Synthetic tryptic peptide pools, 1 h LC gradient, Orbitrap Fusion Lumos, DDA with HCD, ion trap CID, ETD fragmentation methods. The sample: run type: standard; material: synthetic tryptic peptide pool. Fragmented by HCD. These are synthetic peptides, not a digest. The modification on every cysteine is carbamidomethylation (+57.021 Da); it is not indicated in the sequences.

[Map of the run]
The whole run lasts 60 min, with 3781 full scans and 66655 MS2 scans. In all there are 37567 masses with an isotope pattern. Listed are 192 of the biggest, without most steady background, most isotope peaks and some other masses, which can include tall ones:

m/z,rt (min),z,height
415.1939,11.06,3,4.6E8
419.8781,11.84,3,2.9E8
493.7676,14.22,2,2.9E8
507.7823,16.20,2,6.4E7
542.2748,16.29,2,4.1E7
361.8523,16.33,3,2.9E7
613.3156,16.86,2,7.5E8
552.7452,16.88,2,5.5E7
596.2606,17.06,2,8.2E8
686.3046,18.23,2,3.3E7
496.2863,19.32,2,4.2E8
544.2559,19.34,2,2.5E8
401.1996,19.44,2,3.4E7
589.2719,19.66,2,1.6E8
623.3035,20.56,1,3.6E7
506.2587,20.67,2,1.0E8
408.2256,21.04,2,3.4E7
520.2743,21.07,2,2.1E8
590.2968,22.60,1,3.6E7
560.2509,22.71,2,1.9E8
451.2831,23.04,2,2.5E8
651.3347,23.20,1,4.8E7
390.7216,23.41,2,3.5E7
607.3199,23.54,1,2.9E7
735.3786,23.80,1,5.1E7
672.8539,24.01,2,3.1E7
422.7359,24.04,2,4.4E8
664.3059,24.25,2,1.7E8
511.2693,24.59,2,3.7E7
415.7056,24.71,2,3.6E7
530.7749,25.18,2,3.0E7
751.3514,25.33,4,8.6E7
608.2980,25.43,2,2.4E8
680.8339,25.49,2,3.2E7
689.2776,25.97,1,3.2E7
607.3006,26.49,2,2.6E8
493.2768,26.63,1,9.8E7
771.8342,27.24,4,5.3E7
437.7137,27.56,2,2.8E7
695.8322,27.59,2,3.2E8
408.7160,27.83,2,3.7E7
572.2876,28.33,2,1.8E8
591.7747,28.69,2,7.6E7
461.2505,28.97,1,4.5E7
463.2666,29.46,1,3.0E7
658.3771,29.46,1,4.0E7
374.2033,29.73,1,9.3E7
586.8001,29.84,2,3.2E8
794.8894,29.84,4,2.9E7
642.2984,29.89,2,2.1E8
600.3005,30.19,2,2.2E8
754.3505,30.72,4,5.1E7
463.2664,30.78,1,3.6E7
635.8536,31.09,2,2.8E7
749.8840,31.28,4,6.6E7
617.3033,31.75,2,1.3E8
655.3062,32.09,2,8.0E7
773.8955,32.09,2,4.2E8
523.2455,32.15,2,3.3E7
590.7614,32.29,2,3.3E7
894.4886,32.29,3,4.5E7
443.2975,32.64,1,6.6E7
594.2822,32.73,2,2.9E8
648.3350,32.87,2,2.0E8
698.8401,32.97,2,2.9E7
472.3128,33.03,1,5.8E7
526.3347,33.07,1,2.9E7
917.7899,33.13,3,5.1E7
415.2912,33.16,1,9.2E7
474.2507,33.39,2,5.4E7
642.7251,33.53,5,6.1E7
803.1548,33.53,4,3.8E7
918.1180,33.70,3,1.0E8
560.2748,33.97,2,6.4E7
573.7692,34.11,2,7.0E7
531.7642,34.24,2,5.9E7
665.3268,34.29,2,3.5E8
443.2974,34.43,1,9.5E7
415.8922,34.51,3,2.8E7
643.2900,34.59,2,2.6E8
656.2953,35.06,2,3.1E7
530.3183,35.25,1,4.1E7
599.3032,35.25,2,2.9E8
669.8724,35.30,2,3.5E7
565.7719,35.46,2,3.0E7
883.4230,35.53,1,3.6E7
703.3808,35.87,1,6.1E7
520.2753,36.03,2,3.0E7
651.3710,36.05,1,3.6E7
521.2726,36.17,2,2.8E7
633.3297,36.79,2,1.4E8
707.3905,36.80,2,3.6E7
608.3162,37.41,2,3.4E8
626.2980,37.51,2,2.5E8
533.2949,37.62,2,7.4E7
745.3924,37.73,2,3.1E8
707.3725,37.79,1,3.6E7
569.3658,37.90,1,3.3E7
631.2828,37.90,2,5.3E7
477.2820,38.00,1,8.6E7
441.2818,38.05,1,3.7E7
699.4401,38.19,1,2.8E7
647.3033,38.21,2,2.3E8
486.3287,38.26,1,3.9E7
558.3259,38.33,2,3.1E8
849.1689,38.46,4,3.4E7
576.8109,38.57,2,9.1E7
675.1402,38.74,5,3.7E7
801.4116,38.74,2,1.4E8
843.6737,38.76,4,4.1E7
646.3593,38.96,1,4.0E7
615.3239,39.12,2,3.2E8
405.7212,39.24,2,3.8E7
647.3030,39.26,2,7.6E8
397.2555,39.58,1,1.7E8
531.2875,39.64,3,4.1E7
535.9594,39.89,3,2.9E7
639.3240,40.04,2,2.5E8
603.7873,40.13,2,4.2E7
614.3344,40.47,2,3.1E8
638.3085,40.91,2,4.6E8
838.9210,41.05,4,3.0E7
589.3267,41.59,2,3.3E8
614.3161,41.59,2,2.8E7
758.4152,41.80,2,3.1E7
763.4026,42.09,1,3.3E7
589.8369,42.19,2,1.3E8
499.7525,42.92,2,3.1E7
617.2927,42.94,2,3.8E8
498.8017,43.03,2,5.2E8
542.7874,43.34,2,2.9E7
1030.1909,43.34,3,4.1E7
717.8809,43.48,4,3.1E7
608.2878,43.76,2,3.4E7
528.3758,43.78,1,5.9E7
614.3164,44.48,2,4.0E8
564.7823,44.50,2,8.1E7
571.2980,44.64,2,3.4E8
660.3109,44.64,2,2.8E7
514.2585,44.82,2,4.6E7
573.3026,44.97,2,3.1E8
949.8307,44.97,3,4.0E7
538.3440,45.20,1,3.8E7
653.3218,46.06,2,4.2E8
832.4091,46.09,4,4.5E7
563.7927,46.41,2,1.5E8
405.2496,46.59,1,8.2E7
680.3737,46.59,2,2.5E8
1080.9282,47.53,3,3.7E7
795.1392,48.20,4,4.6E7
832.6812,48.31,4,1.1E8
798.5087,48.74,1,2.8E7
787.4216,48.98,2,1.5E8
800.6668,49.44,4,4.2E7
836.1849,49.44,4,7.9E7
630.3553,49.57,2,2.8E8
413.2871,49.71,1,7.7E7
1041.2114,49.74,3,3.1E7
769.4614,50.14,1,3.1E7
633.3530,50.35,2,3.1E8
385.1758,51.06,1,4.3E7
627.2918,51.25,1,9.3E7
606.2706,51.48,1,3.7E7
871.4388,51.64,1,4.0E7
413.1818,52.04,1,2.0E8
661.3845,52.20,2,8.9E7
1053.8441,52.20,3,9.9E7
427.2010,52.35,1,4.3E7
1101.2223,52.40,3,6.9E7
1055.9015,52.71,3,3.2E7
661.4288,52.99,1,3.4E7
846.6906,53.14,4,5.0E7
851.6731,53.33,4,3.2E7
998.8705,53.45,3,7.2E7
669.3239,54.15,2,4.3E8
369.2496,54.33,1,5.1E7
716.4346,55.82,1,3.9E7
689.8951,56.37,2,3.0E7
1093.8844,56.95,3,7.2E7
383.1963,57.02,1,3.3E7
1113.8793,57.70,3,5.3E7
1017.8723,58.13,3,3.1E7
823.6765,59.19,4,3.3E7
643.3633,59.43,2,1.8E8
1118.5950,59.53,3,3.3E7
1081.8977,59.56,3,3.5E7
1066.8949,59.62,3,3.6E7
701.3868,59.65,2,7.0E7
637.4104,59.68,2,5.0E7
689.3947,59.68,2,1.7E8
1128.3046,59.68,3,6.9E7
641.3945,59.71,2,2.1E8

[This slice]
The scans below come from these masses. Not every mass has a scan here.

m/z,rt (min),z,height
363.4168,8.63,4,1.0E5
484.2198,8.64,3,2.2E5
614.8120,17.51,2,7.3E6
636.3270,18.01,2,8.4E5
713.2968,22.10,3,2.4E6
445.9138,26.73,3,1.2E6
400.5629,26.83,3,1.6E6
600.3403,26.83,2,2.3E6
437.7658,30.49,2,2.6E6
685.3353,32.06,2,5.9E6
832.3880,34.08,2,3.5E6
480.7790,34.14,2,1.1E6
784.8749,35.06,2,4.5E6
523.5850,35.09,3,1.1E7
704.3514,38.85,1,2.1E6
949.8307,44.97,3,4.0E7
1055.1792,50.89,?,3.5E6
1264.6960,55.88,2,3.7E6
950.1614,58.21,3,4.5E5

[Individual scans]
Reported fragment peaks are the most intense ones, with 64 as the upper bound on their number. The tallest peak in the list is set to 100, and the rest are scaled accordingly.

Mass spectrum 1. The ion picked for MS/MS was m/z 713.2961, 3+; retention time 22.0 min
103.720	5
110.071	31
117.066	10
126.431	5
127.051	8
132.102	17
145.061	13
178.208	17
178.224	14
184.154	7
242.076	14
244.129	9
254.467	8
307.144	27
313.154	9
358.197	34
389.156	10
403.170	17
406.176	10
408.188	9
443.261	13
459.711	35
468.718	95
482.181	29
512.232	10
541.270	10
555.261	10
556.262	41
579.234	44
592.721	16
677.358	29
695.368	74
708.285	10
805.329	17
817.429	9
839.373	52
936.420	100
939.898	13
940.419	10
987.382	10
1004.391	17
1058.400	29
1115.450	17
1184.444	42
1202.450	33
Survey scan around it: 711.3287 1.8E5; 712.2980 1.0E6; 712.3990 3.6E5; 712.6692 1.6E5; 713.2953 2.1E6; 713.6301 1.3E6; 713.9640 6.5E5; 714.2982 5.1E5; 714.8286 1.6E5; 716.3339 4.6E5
Interpretation: GSDTDSEHSAAGSPPCHSPEL
Confidence: probable, 90%
Fragment annotation:
ion	m/z
y_1	132.102
y_3	358.197
y_7	839.373
y_8	936.420
y_8^2+	468.718
y_9^2+	512.232
y_18^2+	939.898
b_2	145.061
b_11	1058.400
b_13	1202.450
y_8-H2O^2+	459.711
b_2-H2O	127.051
b_3-H2O	242.076
b_13-H2O	1184.444
b_13-H2O^2+	592.721
a_2	117.066
int(AGSP)	313.154
int(PCHS)	482.181
int(PPCHS)	579.234
int(PCHSPE)	708.285
H immonium	110.071

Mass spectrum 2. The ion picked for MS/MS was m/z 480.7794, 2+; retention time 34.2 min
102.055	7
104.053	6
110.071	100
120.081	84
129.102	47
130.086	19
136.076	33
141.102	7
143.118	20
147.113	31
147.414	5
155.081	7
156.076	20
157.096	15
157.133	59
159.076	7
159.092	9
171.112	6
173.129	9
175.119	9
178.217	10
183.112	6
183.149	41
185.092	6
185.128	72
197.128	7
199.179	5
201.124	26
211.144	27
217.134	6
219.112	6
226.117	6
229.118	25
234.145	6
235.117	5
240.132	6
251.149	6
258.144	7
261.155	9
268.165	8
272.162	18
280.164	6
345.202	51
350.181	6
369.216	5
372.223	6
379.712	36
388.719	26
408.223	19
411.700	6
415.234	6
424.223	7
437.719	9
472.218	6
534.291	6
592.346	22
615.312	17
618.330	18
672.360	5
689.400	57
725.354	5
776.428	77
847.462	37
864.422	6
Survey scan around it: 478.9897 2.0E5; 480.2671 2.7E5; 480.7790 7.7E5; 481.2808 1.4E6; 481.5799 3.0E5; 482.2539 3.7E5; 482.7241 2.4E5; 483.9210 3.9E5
Interpretation: LASPLAFNK
Confidence: secure, 99%
Fragment annotation:
ion	m/z
y_1	147.113
y_2	261.155
y_3	408.223
y_4^2+	240.132
y_5	592.346
y_6	689.400
y_6^2+	345.202
y_7	776.428
y_7^2+	388.719
y_8	847.462
b_2	185.128
b_3	272.162
b_4	369.216
y_1-H2O	129.102
y_1-NH3	130.086
y_6-NH3	672.360
y_7-H2O^2+	379.712
y_8-H2O^2+	415.234
a_2	157.133
int(SP-CO)	157.096
int(AS)	159.076
int(PL-CO)	183.149
int(SP)	185.092
int(PL)	211.144
int(AF)	219.112
F immonium	120.081

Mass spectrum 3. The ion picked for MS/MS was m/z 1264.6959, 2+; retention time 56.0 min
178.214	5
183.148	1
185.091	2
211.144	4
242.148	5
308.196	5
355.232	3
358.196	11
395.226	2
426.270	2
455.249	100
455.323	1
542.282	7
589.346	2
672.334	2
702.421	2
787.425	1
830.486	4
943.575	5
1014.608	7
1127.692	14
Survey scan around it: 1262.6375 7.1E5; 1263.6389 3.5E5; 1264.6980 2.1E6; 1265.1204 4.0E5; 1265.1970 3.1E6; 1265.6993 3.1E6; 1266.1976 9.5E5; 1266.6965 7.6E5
Interpretation: IQLAPAVHLALPTCSLLTSSPPLE
Confidence: probable, 90%
Fragment annotation:
ion	m/z
y_3	358.196
y_4	455.249
y_5	542.282
b_2	242.148
b_3	355.232
b_4	426.270
b_8	830.486
b_9	943.575
b_10	1014.608
b_11	1127.692
int(LP-CO)	183.148
int(SP)	185.091
int(LP)	211.144
int(PPL)	308.196
int(SPPL)	395.226
int(PAVHLA)	589.346
int(PTCSLL)	672.334

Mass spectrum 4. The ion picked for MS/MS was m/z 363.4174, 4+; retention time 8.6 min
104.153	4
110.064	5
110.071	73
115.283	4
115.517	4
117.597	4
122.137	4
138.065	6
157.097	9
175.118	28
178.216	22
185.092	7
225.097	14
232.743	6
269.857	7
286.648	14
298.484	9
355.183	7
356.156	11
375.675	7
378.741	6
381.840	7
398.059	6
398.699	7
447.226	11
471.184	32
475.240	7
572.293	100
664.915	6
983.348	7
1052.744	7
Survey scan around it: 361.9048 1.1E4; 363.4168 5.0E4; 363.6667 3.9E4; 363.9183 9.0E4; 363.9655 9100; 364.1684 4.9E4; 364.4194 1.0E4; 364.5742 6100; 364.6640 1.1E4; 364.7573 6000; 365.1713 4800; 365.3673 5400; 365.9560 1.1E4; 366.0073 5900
Interpretation: PSNGDSPSHPYHR
Confidence: secure, 99%
Fragment annotation:
ion	m/z
y_1	175.118
y_3	475.240
y_4	572.293
y_4^2+	286.648
y_5^2+	355.183
y_6^2+	398.699
y_7^2+	447.226
y_7^3+	298.484
b_2	185.092
b_4	356.156
b_5	471.184
a_2	157.097
int(SH)	225.097
H immonium	110.071

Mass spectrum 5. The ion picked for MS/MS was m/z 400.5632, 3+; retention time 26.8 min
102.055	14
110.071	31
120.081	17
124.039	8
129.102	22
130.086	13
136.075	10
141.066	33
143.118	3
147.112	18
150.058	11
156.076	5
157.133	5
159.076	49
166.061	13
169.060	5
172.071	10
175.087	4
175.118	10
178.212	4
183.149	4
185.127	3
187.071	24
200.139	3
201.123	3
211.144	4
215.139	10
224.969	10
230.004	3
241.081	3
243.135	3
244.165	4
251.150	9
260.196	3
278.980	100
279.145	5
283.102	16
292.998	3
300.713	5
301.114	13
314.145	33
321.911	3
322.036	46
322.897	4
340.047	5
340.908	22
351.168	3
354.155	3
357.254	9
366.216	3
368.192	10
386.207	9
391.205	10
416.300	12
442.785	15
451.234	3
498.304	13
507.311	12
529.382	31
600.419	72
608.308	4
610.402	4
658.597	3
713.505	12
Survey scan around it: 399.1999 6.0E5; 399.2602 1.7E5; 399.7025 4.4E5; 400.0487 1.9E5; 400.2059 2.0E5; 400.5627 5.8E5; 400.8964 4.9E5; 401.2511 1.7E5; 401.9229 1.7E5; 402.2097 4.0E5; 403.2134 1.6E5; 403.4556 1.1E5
Interpretation: GEEGNIAIRIK
Confidence: secure, 99%
Fragment annotation:
ion	m/z
y_1	147.112
y_2	260.196
y_3	416.300
y_4	529.382
y_5	600.419
y_5^2+	300.713
y_6	713.505
y_6^2+	357.254
y_8^2+	442.785
y_9^2+	507.311
b_2	187.071
y_1-H2O	129.102
y_1-NH3	130.086
y_3-NH3^2+	200.139
y_9-H2O^2+	498.304
b_2-H2O	169.060
a_2	159.076
int(EGN-H2O)	283.102
int(EGN)	301.114
E immonium	102.055

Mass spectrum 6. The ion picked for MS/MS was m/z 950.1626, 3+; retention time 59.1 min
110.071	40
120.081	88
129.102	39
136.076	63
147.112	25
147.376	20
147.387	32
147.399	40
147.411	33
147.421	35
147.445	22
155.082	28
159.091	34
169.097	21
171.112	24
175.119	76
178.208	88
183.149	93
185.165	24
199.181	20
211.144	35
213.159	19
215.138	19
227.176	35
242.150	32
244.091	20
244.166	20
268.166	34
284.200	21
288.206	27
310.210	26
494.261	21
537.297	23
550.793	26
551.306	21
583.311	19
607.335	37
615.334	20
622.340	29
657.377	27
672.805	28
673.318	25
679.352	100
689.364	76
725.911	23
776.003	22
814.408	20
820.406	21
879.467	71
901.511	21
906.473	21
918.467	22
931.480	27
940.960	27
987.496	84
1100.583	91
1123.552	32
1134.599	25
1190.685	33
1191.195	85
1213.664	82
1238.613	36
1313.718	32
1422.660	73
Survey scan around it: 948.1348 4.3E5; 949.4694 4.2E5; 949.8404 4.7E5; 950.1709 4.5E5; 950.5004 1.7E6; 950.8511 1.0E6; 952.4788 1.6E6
Interpretation: GLGAGHPVPSGGILVLGQDQDSLGGGFSVR as its M+1 isotope
Confidence: probable, 85%
Other contenders: other, outside chance, 15%
Fragment annotation:
ion	m/z
y_1	175.119
y_6	622.340
y_7	679.352
y_9	879.467
y_14	1422.660
b_2	171.112
b_8	689.364
b_12	987.496
b_12^2+	494.261
b_13	1100.583
b_13^2+	550.793
b_14	1213.664
b_14^2+	607.335
int(LGA)	242.150
int(GIL)	284.200
H immonium	110.071
F immonium	120.081

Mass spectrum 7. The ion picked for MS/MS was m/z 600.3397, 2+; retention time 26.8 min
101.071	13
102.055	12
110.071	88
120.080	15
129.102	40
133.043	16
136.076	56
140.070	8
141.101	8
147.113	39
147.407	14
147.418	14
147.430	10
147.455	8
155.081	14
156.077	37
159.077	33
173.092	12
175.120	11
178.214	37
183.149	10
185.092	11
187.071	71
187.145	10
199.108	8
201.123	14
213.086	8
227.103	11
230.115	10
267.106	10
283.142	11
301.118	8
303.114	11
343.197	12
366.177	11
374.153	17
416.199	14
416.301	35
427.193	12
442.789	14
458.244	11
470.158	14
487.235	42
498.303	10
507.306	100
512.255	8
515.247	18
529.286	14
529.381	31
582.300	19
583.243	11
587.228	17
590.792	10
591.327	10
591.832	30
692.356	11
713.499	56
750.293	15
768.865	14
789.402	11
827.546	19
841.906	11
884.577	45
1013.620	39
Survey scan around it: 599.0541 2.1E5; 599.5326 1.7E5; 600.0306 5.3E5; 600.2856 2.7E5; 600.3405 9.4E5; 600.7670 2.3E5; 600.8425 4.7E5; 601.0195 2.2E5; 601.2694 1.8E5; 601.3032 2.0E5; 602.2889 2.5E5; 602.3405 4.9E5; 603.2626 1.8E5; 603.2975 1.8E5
Same neutral mass as scan 5, in a different charge state and at about the same time. The peaks in common include scan 5's b_2, y_1, y_3, y_4, y_6, y_8^2+ and y_9^2+.
Interpretation: GEEGNIAIRIK
Confidence: secure, 99%
Fragment annotation:
ion	m/z
y_1	147.113
y_3	416.301
y_4	529.381
y_6	713.499
y_7	827.546
y_8	884.577
y_8^2+	442.789
y_9	1013.620
y_9^2+	507.306
b_2	187.071
y_1-H2O	129.102
y_9-H2O^2+	498.303
b_5-NH3	470.158
b_6-NH3	583.243
a_2	159.077
precursor-H2O^2+	591.327
precursor-NH3^2+	591.832
int(EGN)	301.118
E immonium	102.055

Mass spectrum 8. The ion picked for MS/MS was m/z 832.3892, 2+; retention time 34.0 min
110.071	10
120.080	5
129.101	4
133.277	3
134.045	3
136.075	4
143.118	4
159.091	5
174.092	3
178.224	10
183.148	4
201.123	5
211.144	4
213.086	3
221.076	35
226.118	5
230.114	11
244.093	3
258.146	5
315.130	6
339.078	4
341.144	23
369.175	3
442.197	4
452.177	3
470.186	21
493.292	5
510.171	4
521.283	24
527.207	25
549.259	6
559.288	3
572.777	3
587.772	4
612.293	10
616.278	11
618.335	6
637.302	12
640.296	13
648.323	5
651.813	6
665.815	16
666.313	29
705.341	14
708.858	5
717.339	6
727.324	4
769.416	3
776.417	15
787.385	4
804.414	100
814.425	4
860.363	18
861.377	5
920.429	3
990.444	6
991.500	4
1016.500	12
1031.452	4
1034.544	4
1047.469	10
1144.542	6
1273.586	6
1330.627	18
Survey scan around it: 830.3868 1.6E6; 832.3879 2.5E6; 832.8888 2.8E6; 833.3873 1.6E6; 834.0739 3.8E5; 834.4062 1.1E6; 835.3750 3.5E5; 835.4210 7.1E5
Interpretation: WPHGAVGVPDQEGISD
Confidence: secure, 99%
Fragment annotation:
ion	m/z
y_1	134.045
y_2	221.076
y_8	860.363
b_5	549.259
b_6	648.323
b_7	705.341
b_8	804.414
b_10	1016.500
b_11	1144.542
b_11^2+	572.777
b_12	1273.586
b_12^2+	637.302
b_13	1330.627
b_13^2+	665.815
a_8	776.417
int(IS)	201.123
int(PD)	213.086
int(DQ)	244.093
int(GIS)	258.146
int(QEG)	315.130
int(PDQ)	341.144
int(GVPD)	369.175
int(PDQE)	470.186
int(PDQEG)	527.207
int(PDQEGI)	640.296
H immonium	110.071
W immonium	159.091
y_8 M+1	861.377

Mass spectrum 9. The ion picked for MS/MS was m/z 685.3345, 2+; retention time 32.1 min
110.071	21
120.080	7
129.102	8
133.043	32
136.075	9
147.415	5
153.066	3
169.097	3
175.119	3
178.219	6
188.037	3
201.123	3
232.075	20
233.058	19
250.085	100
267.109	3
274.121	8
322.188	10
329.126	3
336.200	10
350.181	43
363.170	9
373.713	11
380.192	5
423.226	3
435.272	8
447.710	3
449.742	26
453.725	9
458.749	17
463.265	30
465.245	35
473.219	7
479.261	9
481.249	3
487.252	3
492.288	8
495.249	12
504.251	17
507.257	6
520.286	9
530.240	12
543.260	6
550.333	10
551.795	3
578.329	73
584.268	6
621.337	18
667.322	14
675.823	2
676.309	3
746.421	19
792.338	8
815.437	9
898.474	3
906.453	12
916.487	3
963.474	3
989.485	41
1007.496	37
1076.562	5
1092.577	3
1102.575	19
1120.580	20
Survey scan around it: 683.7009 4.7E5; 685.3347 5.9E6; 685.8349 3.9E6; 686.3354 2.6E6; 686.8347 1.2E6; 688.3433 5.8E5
Interpretation: VVHELPACTLCA
Confidence: secure, 99%
Fragment annotation:
ion	m/z
y_2	250.085
y_3	363.170
y_7	792.338
b_3	336.200
b_4	465.245
b_5	578.329
b_7	746.421
b_7^2+	373.713
b_8	906.453
b_8^2+	453.725
b_9	1007.496
b_9^2+	504.251
b_10	1120.580
y_2-H2O	232.075
b_9-H2O	989.485
b_9-H2O^2+	495.249
b_10-H2O	1102.575
b_10-H2O^2+	551.795
a_5	550.333
a_10	1092.577
int(PA)	169.097
int(HE)	267.109
int(LC)	274.121
int(PAC)	329.126
int(HEL)	380.192
int(VHEL)	479.261
int(PACTL)	543.260
H immonium	110.071
C(cam) immonium	133.043

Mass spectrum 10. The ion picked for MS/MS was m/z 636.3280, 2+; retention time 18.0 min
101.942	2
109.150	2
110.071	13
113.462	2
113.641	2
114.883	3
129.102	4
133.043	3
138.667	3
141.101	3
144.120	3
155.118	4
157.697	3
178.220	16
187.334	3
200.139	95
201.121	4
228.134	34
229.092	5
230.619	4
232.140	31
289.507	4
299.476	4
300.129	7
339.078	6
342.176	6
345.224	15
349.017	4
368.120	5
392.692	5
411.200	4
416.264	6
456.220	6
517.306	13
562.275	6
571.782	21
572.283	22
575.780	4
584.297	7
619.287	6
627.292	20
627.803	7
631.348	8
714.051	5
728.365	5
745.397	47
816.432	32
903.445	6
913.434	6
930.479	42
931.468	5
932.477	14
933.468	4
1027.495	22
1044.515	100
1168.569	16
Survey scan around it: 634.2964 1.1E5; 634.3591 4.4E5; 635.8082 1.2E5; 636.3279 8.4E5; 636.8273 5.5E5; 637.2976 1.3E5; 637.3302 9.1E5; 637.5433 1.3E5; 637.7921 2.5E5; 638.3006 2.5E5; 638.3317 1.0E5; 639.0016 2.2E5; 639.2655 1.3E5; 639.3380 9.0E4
Interpretation: NINNANNTALGR
Confidence: secure, 99%
Fragment annotation:
ion	m/z
y_2	232.140
y_3	345.224
y_4	416.264
y_5	517.306
y_6	631.348
y_7	745.397
y_8	816.432
y_9	930.479
y_10	1044.515
b_2	228.134
b_3	342.176
b_4	456.220
y_7-NH3	728.365
y_9-NH3	913.434
y_10-NH3	1027.495
a_2	200.139
precursor-NH3^2+	627.803
int(NN)	229.092
int(NNA)	300.129
y_9 M+1	931.468

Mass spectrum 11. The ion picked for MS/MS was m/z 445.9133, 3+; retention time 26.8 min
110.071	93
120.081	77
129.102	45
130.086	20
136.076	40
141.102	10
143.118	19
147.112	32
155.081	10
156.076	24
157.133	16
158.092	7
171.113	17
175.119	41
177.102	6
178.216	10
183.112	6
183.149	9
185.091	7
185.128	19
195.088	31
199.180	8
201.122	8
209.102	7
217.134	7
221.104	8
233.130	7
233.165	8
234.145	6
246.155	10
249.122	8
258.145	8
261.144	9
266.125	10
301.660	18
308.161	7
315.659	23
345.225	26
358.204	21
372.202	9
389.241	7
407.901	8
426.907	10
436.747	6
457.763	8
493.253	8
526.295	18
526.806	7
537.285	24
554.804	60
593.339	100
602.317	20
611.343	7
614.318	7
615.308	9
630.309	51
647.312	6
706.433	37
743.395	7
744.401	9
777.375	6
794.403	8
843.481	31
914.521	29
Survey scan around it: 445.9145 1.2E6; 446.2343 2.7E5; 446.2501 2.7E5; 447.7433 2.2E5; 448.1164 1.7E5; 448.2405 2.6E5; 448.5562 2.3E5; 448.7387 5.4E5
Interpretation: GGLGHAHLFTVAR
Confidence: secure, 99%
Fragment annotation:
ion	m/z
y_1	175.119
y_2	246.155
y_3	345.225
y_5	593.339
y_6	706.433
y_7	843.481
y_8	914.521
y_8^2+	457.763
y_9^2+	526.295
y_10^2+	554.804
y_11^2+	611.343
y_11^3+	407.901
y_12^3+	426.907
b_6	493.253
b_7	630.309
b_7^2+	315.659
b_8	743.395
b_8^2+	372.202
y_1-NH3	158.092
a_7	602.317
int(GL-CO)	143.118
int(GL)	171.113
int(TV-H2O)	183.112
int(GH)	195.088
int(TV)	201.122
int(HA)	209.102
int(FT)	249.122
int(GHA)	266.125
H immonium	110.071
F immonium	120.081

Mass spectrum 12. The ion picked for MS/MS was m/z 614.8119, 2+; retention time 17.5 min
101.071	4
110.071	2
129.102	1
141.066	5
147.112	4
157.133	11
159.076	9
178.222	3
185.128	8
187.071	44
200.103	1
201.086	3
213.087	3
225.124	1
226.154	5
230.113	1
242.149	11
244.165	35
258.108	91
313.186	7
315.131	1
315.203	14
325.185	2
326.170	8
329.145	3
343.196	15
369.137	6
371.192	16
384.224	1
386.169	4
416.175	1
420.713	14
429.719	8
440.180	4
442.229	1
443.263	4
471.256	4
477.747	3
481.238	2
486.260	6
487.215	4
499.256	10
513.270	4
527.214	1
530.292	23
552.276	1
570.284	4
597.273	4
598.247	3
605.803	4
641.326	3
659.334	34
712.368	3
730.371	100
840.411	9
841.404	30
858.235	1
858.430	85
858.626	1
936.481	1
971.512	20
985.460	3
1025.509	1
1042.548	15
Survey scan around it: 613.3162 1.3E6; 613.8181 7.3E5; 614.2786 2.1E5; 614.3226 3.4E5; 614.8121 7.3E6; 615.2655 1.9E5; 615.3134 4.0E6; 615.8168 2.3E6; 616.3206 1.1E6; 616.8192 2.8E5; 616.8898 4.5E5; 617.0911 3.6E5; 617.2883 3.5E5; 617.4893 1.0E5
Interpretation: GEALQAESQAPK
Confidence: secure, 99%
Fragment annotation:
ion	m/z
y_1	147.112
y_2	244.165
y_3	315.203
y_4	443.263
y_5	530.292
y_6	659.334
y_7	730.371
y_8	858.430
y_8^2+	429.719
y_9	971.512
y_9^2+	486.260
y_10	1042.548
b_2	187.071
b_3	258.108
b_4	371.192
b_6	570.284
b_10	985.460
y_1-H2O	129.102
y_2-H2O	226.154
y_5-NH3	513.270
y_6-H2O	641.326
y_8-NH3	841.404
y_8-H2O^2+	420.713
y_9-NH3^2+	477.747
b_5-H2O	481.238
b_6-H2O	552.276
a_2	159.076
a_3	230.113
a_4	343.196
precursor-H2O^2+	605.803
int(AL-CO)	157.133
int(AL)	185.128
int(QA)	200.103
int(EA)	201.086
int(LQ)	242.149
int(ALQ)	313.186
int(QAE)	329.145
int(ALQA)	384.224
int(QAES)	416.175
int(EALQ)	442.229
Q immonium	101.071

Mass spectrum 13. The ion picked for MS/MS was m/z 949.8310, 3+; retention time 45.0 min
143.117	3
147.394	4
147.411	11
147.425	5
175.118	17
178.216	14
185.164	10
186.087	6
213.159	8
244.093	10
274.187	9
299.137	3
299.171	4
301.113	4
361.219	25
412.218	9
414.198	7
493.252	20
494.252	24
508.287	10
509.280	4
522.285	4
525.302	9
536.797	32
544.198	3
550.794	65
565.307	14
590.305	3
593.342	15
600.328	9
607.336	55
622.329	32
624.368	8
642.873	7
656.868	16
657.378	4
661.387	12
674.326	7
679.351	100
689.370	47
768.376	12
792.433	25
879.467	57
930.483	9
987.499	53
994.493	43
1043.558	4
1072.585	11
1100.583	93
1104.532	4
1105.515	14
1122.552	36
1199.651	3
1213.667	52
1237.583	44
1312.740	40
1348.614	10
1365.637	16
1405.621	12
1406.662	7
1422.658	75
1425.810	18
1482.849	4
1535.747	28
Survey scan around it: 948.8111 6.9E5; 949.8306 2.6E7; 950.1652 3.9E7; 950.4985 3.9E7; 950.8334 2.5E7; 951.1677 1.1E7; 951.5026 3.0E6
Interpretation: GLGAGHPVPSGGILVLGQDQDSLGGGFSVR
Confidence: secure, 99%
Fragment annotation:
ion	m/z
y_1	175.118
y_2	274.187
y_3	361.219
y_4	508.287
y_5	565.307
y_6	622.329
y_7	679.351
y_8	792.433
y_9	879.467
y_10	994.493
y_11	1122.552
y_12	1237.583
y_13	1365.637
y_14	1422.658
y_15	1535.747
y_15^2+	768.376
b_4	299.171
b_6	493.252
b_7	590.305
b_8	689.370
b_11	930.483
b_12	987.499
b_12^2+	494.252
b_13	1100.583
b_13^2+	550.794
b_14	1213.667
b_14^2+	607.336
b_15	1312.740
b_15^2+	656.868
b_16	1425.810
b_17	1482.849
y_11-H2O	1104.532
y_11-NH3	1105.515
y_13-NH3	1348.614
y_14-NH3	1405.621
a_2	143.117
a_13	1072.585
int(LV-CO)	185.164
int(GQ)	186.087
int(LV)	213.159
int(QD)	244.093
int(PSGG)	299.137
int(GQD)	301.113
int(PSGGI)	412.218
int(LGQD)	414.198
int(PSGGIL)	525.302
b_15^2+ M+1	657.378

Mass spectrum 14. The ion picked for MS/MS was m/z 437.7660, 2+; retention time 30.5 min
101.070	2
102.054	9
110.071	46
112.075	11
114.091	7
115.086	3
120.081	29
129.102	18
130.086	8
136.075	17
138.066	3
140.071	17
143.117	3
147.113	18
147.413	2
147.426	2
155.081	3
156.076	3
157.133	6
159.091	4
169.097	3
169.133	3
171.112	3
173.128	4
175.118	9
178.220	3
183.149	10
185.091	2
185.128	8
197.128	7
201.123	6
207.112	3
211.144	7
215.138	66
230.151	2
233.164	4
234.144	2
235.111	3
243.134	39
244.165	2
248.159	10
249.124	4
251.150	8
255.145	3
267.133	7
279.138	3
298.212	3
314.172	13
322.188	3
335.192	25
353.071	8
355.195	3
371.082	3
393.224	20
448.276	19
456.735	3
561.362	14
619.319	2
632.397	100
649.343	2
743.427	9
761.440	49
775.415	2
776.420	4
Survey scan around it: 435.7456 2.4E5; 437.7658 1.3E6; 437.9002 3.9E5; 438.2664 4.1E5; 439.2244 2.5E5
Interpretation: LEALLSTK
Confidence: secure, 99%
Fragment annotation:
ion	m/z
y_1	147.113
y_2	248.159
y_3	335.192
y_4	448.276
y_5	561.362
y_6	632.397
y_7	761.440
b_2	243.134
b_3	314.172
y_1-H2O	129.102
y_1-NH3	130.086
y_2-H2O	230.151
y_7-H2O	743.427
a_2	215.138
int(AL-CO)	157.133
int(LS-CO)	173.128
int(AL)	185.128
int(LS)	201.123
int(ALL)	298.212
E immonium	102.054

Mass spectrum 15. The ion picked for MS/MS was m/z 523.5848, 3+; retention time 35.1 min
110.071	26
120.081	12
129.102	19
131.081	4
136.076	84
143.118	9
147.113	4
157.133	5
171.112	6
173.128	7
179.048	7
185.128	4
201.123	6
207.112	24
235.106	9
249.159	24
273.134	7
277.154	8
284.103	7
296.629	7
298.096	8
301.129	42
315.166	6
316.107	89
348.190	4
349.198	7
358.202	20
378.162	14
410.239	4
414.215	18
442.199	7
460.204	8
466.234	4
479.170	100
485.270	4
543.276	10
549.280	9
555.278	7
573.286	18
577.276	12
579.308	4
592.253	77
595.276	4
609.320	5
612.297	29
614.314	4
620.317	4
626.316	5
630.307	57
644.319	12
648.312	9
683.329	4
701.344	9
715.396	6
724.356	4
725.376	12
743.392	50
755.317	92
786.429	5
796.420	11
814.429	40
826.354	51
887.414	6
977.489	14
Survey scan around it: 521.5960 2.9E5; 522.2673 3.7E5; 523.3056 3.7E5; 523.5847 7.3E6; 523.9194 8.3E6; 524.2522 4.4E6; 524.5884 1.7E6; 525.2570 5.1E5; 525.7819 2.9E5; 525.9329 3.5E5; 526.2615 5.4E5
Interpretation: GLKDESLAYIYHC
Confidence: secure, 99%
Fragment annotation:
ion	m/z
y_1	179.048
y_2	316.107
y_3	479.170
y_4	592.253
y_4^2+	296.629
y_5	755.317
y_5^2+	378.162
y_6	826.354
b_2	171.112
b_5	543.276
b_6	630.307
b_7	743.392
b_8	814.429
b_9	977.489
y_2-H2O	298.096
b_6-H2O	612.297
b_7-H2O	725.376
b_8-H2O	796.420
a_2	143.118
a_7	715.396
a_8	786.429
int(LA-CO)	157.133
int(SL-CO)	173.128
int(LA)	185.128
int(SL)	201.123
int(AY-CO)	207.112
int(AY)	235.106
int(YI-CO)	249.159
int(YH-CO)	273.134
int(YI)	277.154
int(YH)	301.129
int(LAY)	348.190
int(IYH)	414.215
int(KDES)	460.204
int(YIYH)	577.276
H immonium	110.071
Y immonium	136.076

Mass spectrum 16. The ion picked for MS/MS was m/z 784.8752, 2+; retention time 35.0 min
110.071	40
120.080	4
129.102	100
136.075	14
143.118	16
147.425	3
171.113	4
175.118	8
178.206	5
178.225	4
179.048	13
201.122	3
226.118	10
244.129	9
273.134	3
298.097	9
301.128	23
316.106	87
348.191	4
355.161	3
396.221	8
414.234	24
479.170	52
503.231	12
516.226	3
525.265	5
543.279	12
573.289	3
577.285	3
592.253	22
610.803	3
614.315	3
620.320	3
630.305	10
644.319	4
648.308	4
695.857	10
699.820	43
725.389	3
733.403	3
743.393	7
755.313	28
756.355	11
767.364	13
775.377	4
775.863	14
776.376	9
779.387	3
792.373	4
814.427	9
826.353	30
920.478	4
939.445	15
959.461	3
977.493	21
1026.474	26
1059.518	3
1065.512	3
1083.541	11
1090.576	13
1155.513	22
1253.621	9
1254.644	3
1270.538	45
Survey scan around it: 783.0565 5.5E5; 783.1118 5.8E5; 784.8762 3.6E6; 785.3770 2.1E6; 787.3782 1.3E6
The same neutral mass as scan 15, in a different charge state and at about the same time. Shared peaks include that scan's b_8, b_9, y_1, y_2, y_3, y_4, y_5 and y_6.
Interpretation: GLKDESLAYIYHC
Confidence: secure, 99%
Fragment annotation:
ion	m/z
y_1	179.048
y_2	316.106
y_3	479.170
y_4	592.253
y_5	755.313
y_6	826.353
y_7	939.445
y_8	1026.474
y_9	1155.513
y_10	1270.538
y_11^2+	699.820
y_12^2+	756.355
b_2	171.113
b_4	414.234
b_5	543.279
b_6	630.305
b_7	743.393
b_8	814.427
b_9	977.493
b_10	1090.576
b_12^2+	695.857
y_2-H2O	298.097
b_4-H2O	396.221
b_5-H2O	525.265
b_7-H2O	725.389
a_2	143.118
precursor-H2O^2+	775.863
int(SL)	201.122
int(KD)	244.129
int(YH-CO)	273.134
int(YH)	301.128
int(LAY)	348.191
H immonium	110.071
Y immonium	136.075
precursor-H2O^2+ M+1	776.376

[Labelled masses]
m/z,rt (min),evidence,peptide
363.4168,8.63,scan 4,PSNGDSPSHPYHR
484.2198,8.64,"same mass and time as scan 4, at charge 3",PSNGDSPSHPYHR
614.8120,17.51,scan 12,GEALQAESQAPK
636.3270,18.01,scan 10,NINNANNTALGR
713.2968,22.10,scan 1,GSDTDSEHSAAGSPPCHSPEL
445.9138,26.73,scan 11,GGLGHAHLFTVAR
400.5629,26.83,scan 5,GEEGNIAIRIK
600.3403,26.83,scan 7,GEEGNIAIRIK
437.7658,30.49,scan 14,LEALLSTK
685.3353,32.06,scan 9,VVHELPACTLCA
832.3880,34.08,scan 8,WPHGAVGVPDQEGISD
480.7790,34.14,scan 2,LASPLAFNK
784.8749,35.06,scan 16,GLKDESLAYIYHC
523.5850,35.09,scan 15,GLKDESLAYIYHC
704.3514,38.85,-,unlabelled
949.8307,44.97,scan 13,GLGAGHPVPSGGILVLGQDQDSLGGGFSVR
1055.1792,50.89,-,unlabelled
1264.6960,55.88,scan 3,IQLAPAVHLALPTCSLLTSSPPLE
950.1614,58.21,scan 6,GLGAGHPVPSGGILVLGQDQDSLGGGFSVR as its M+1 isotope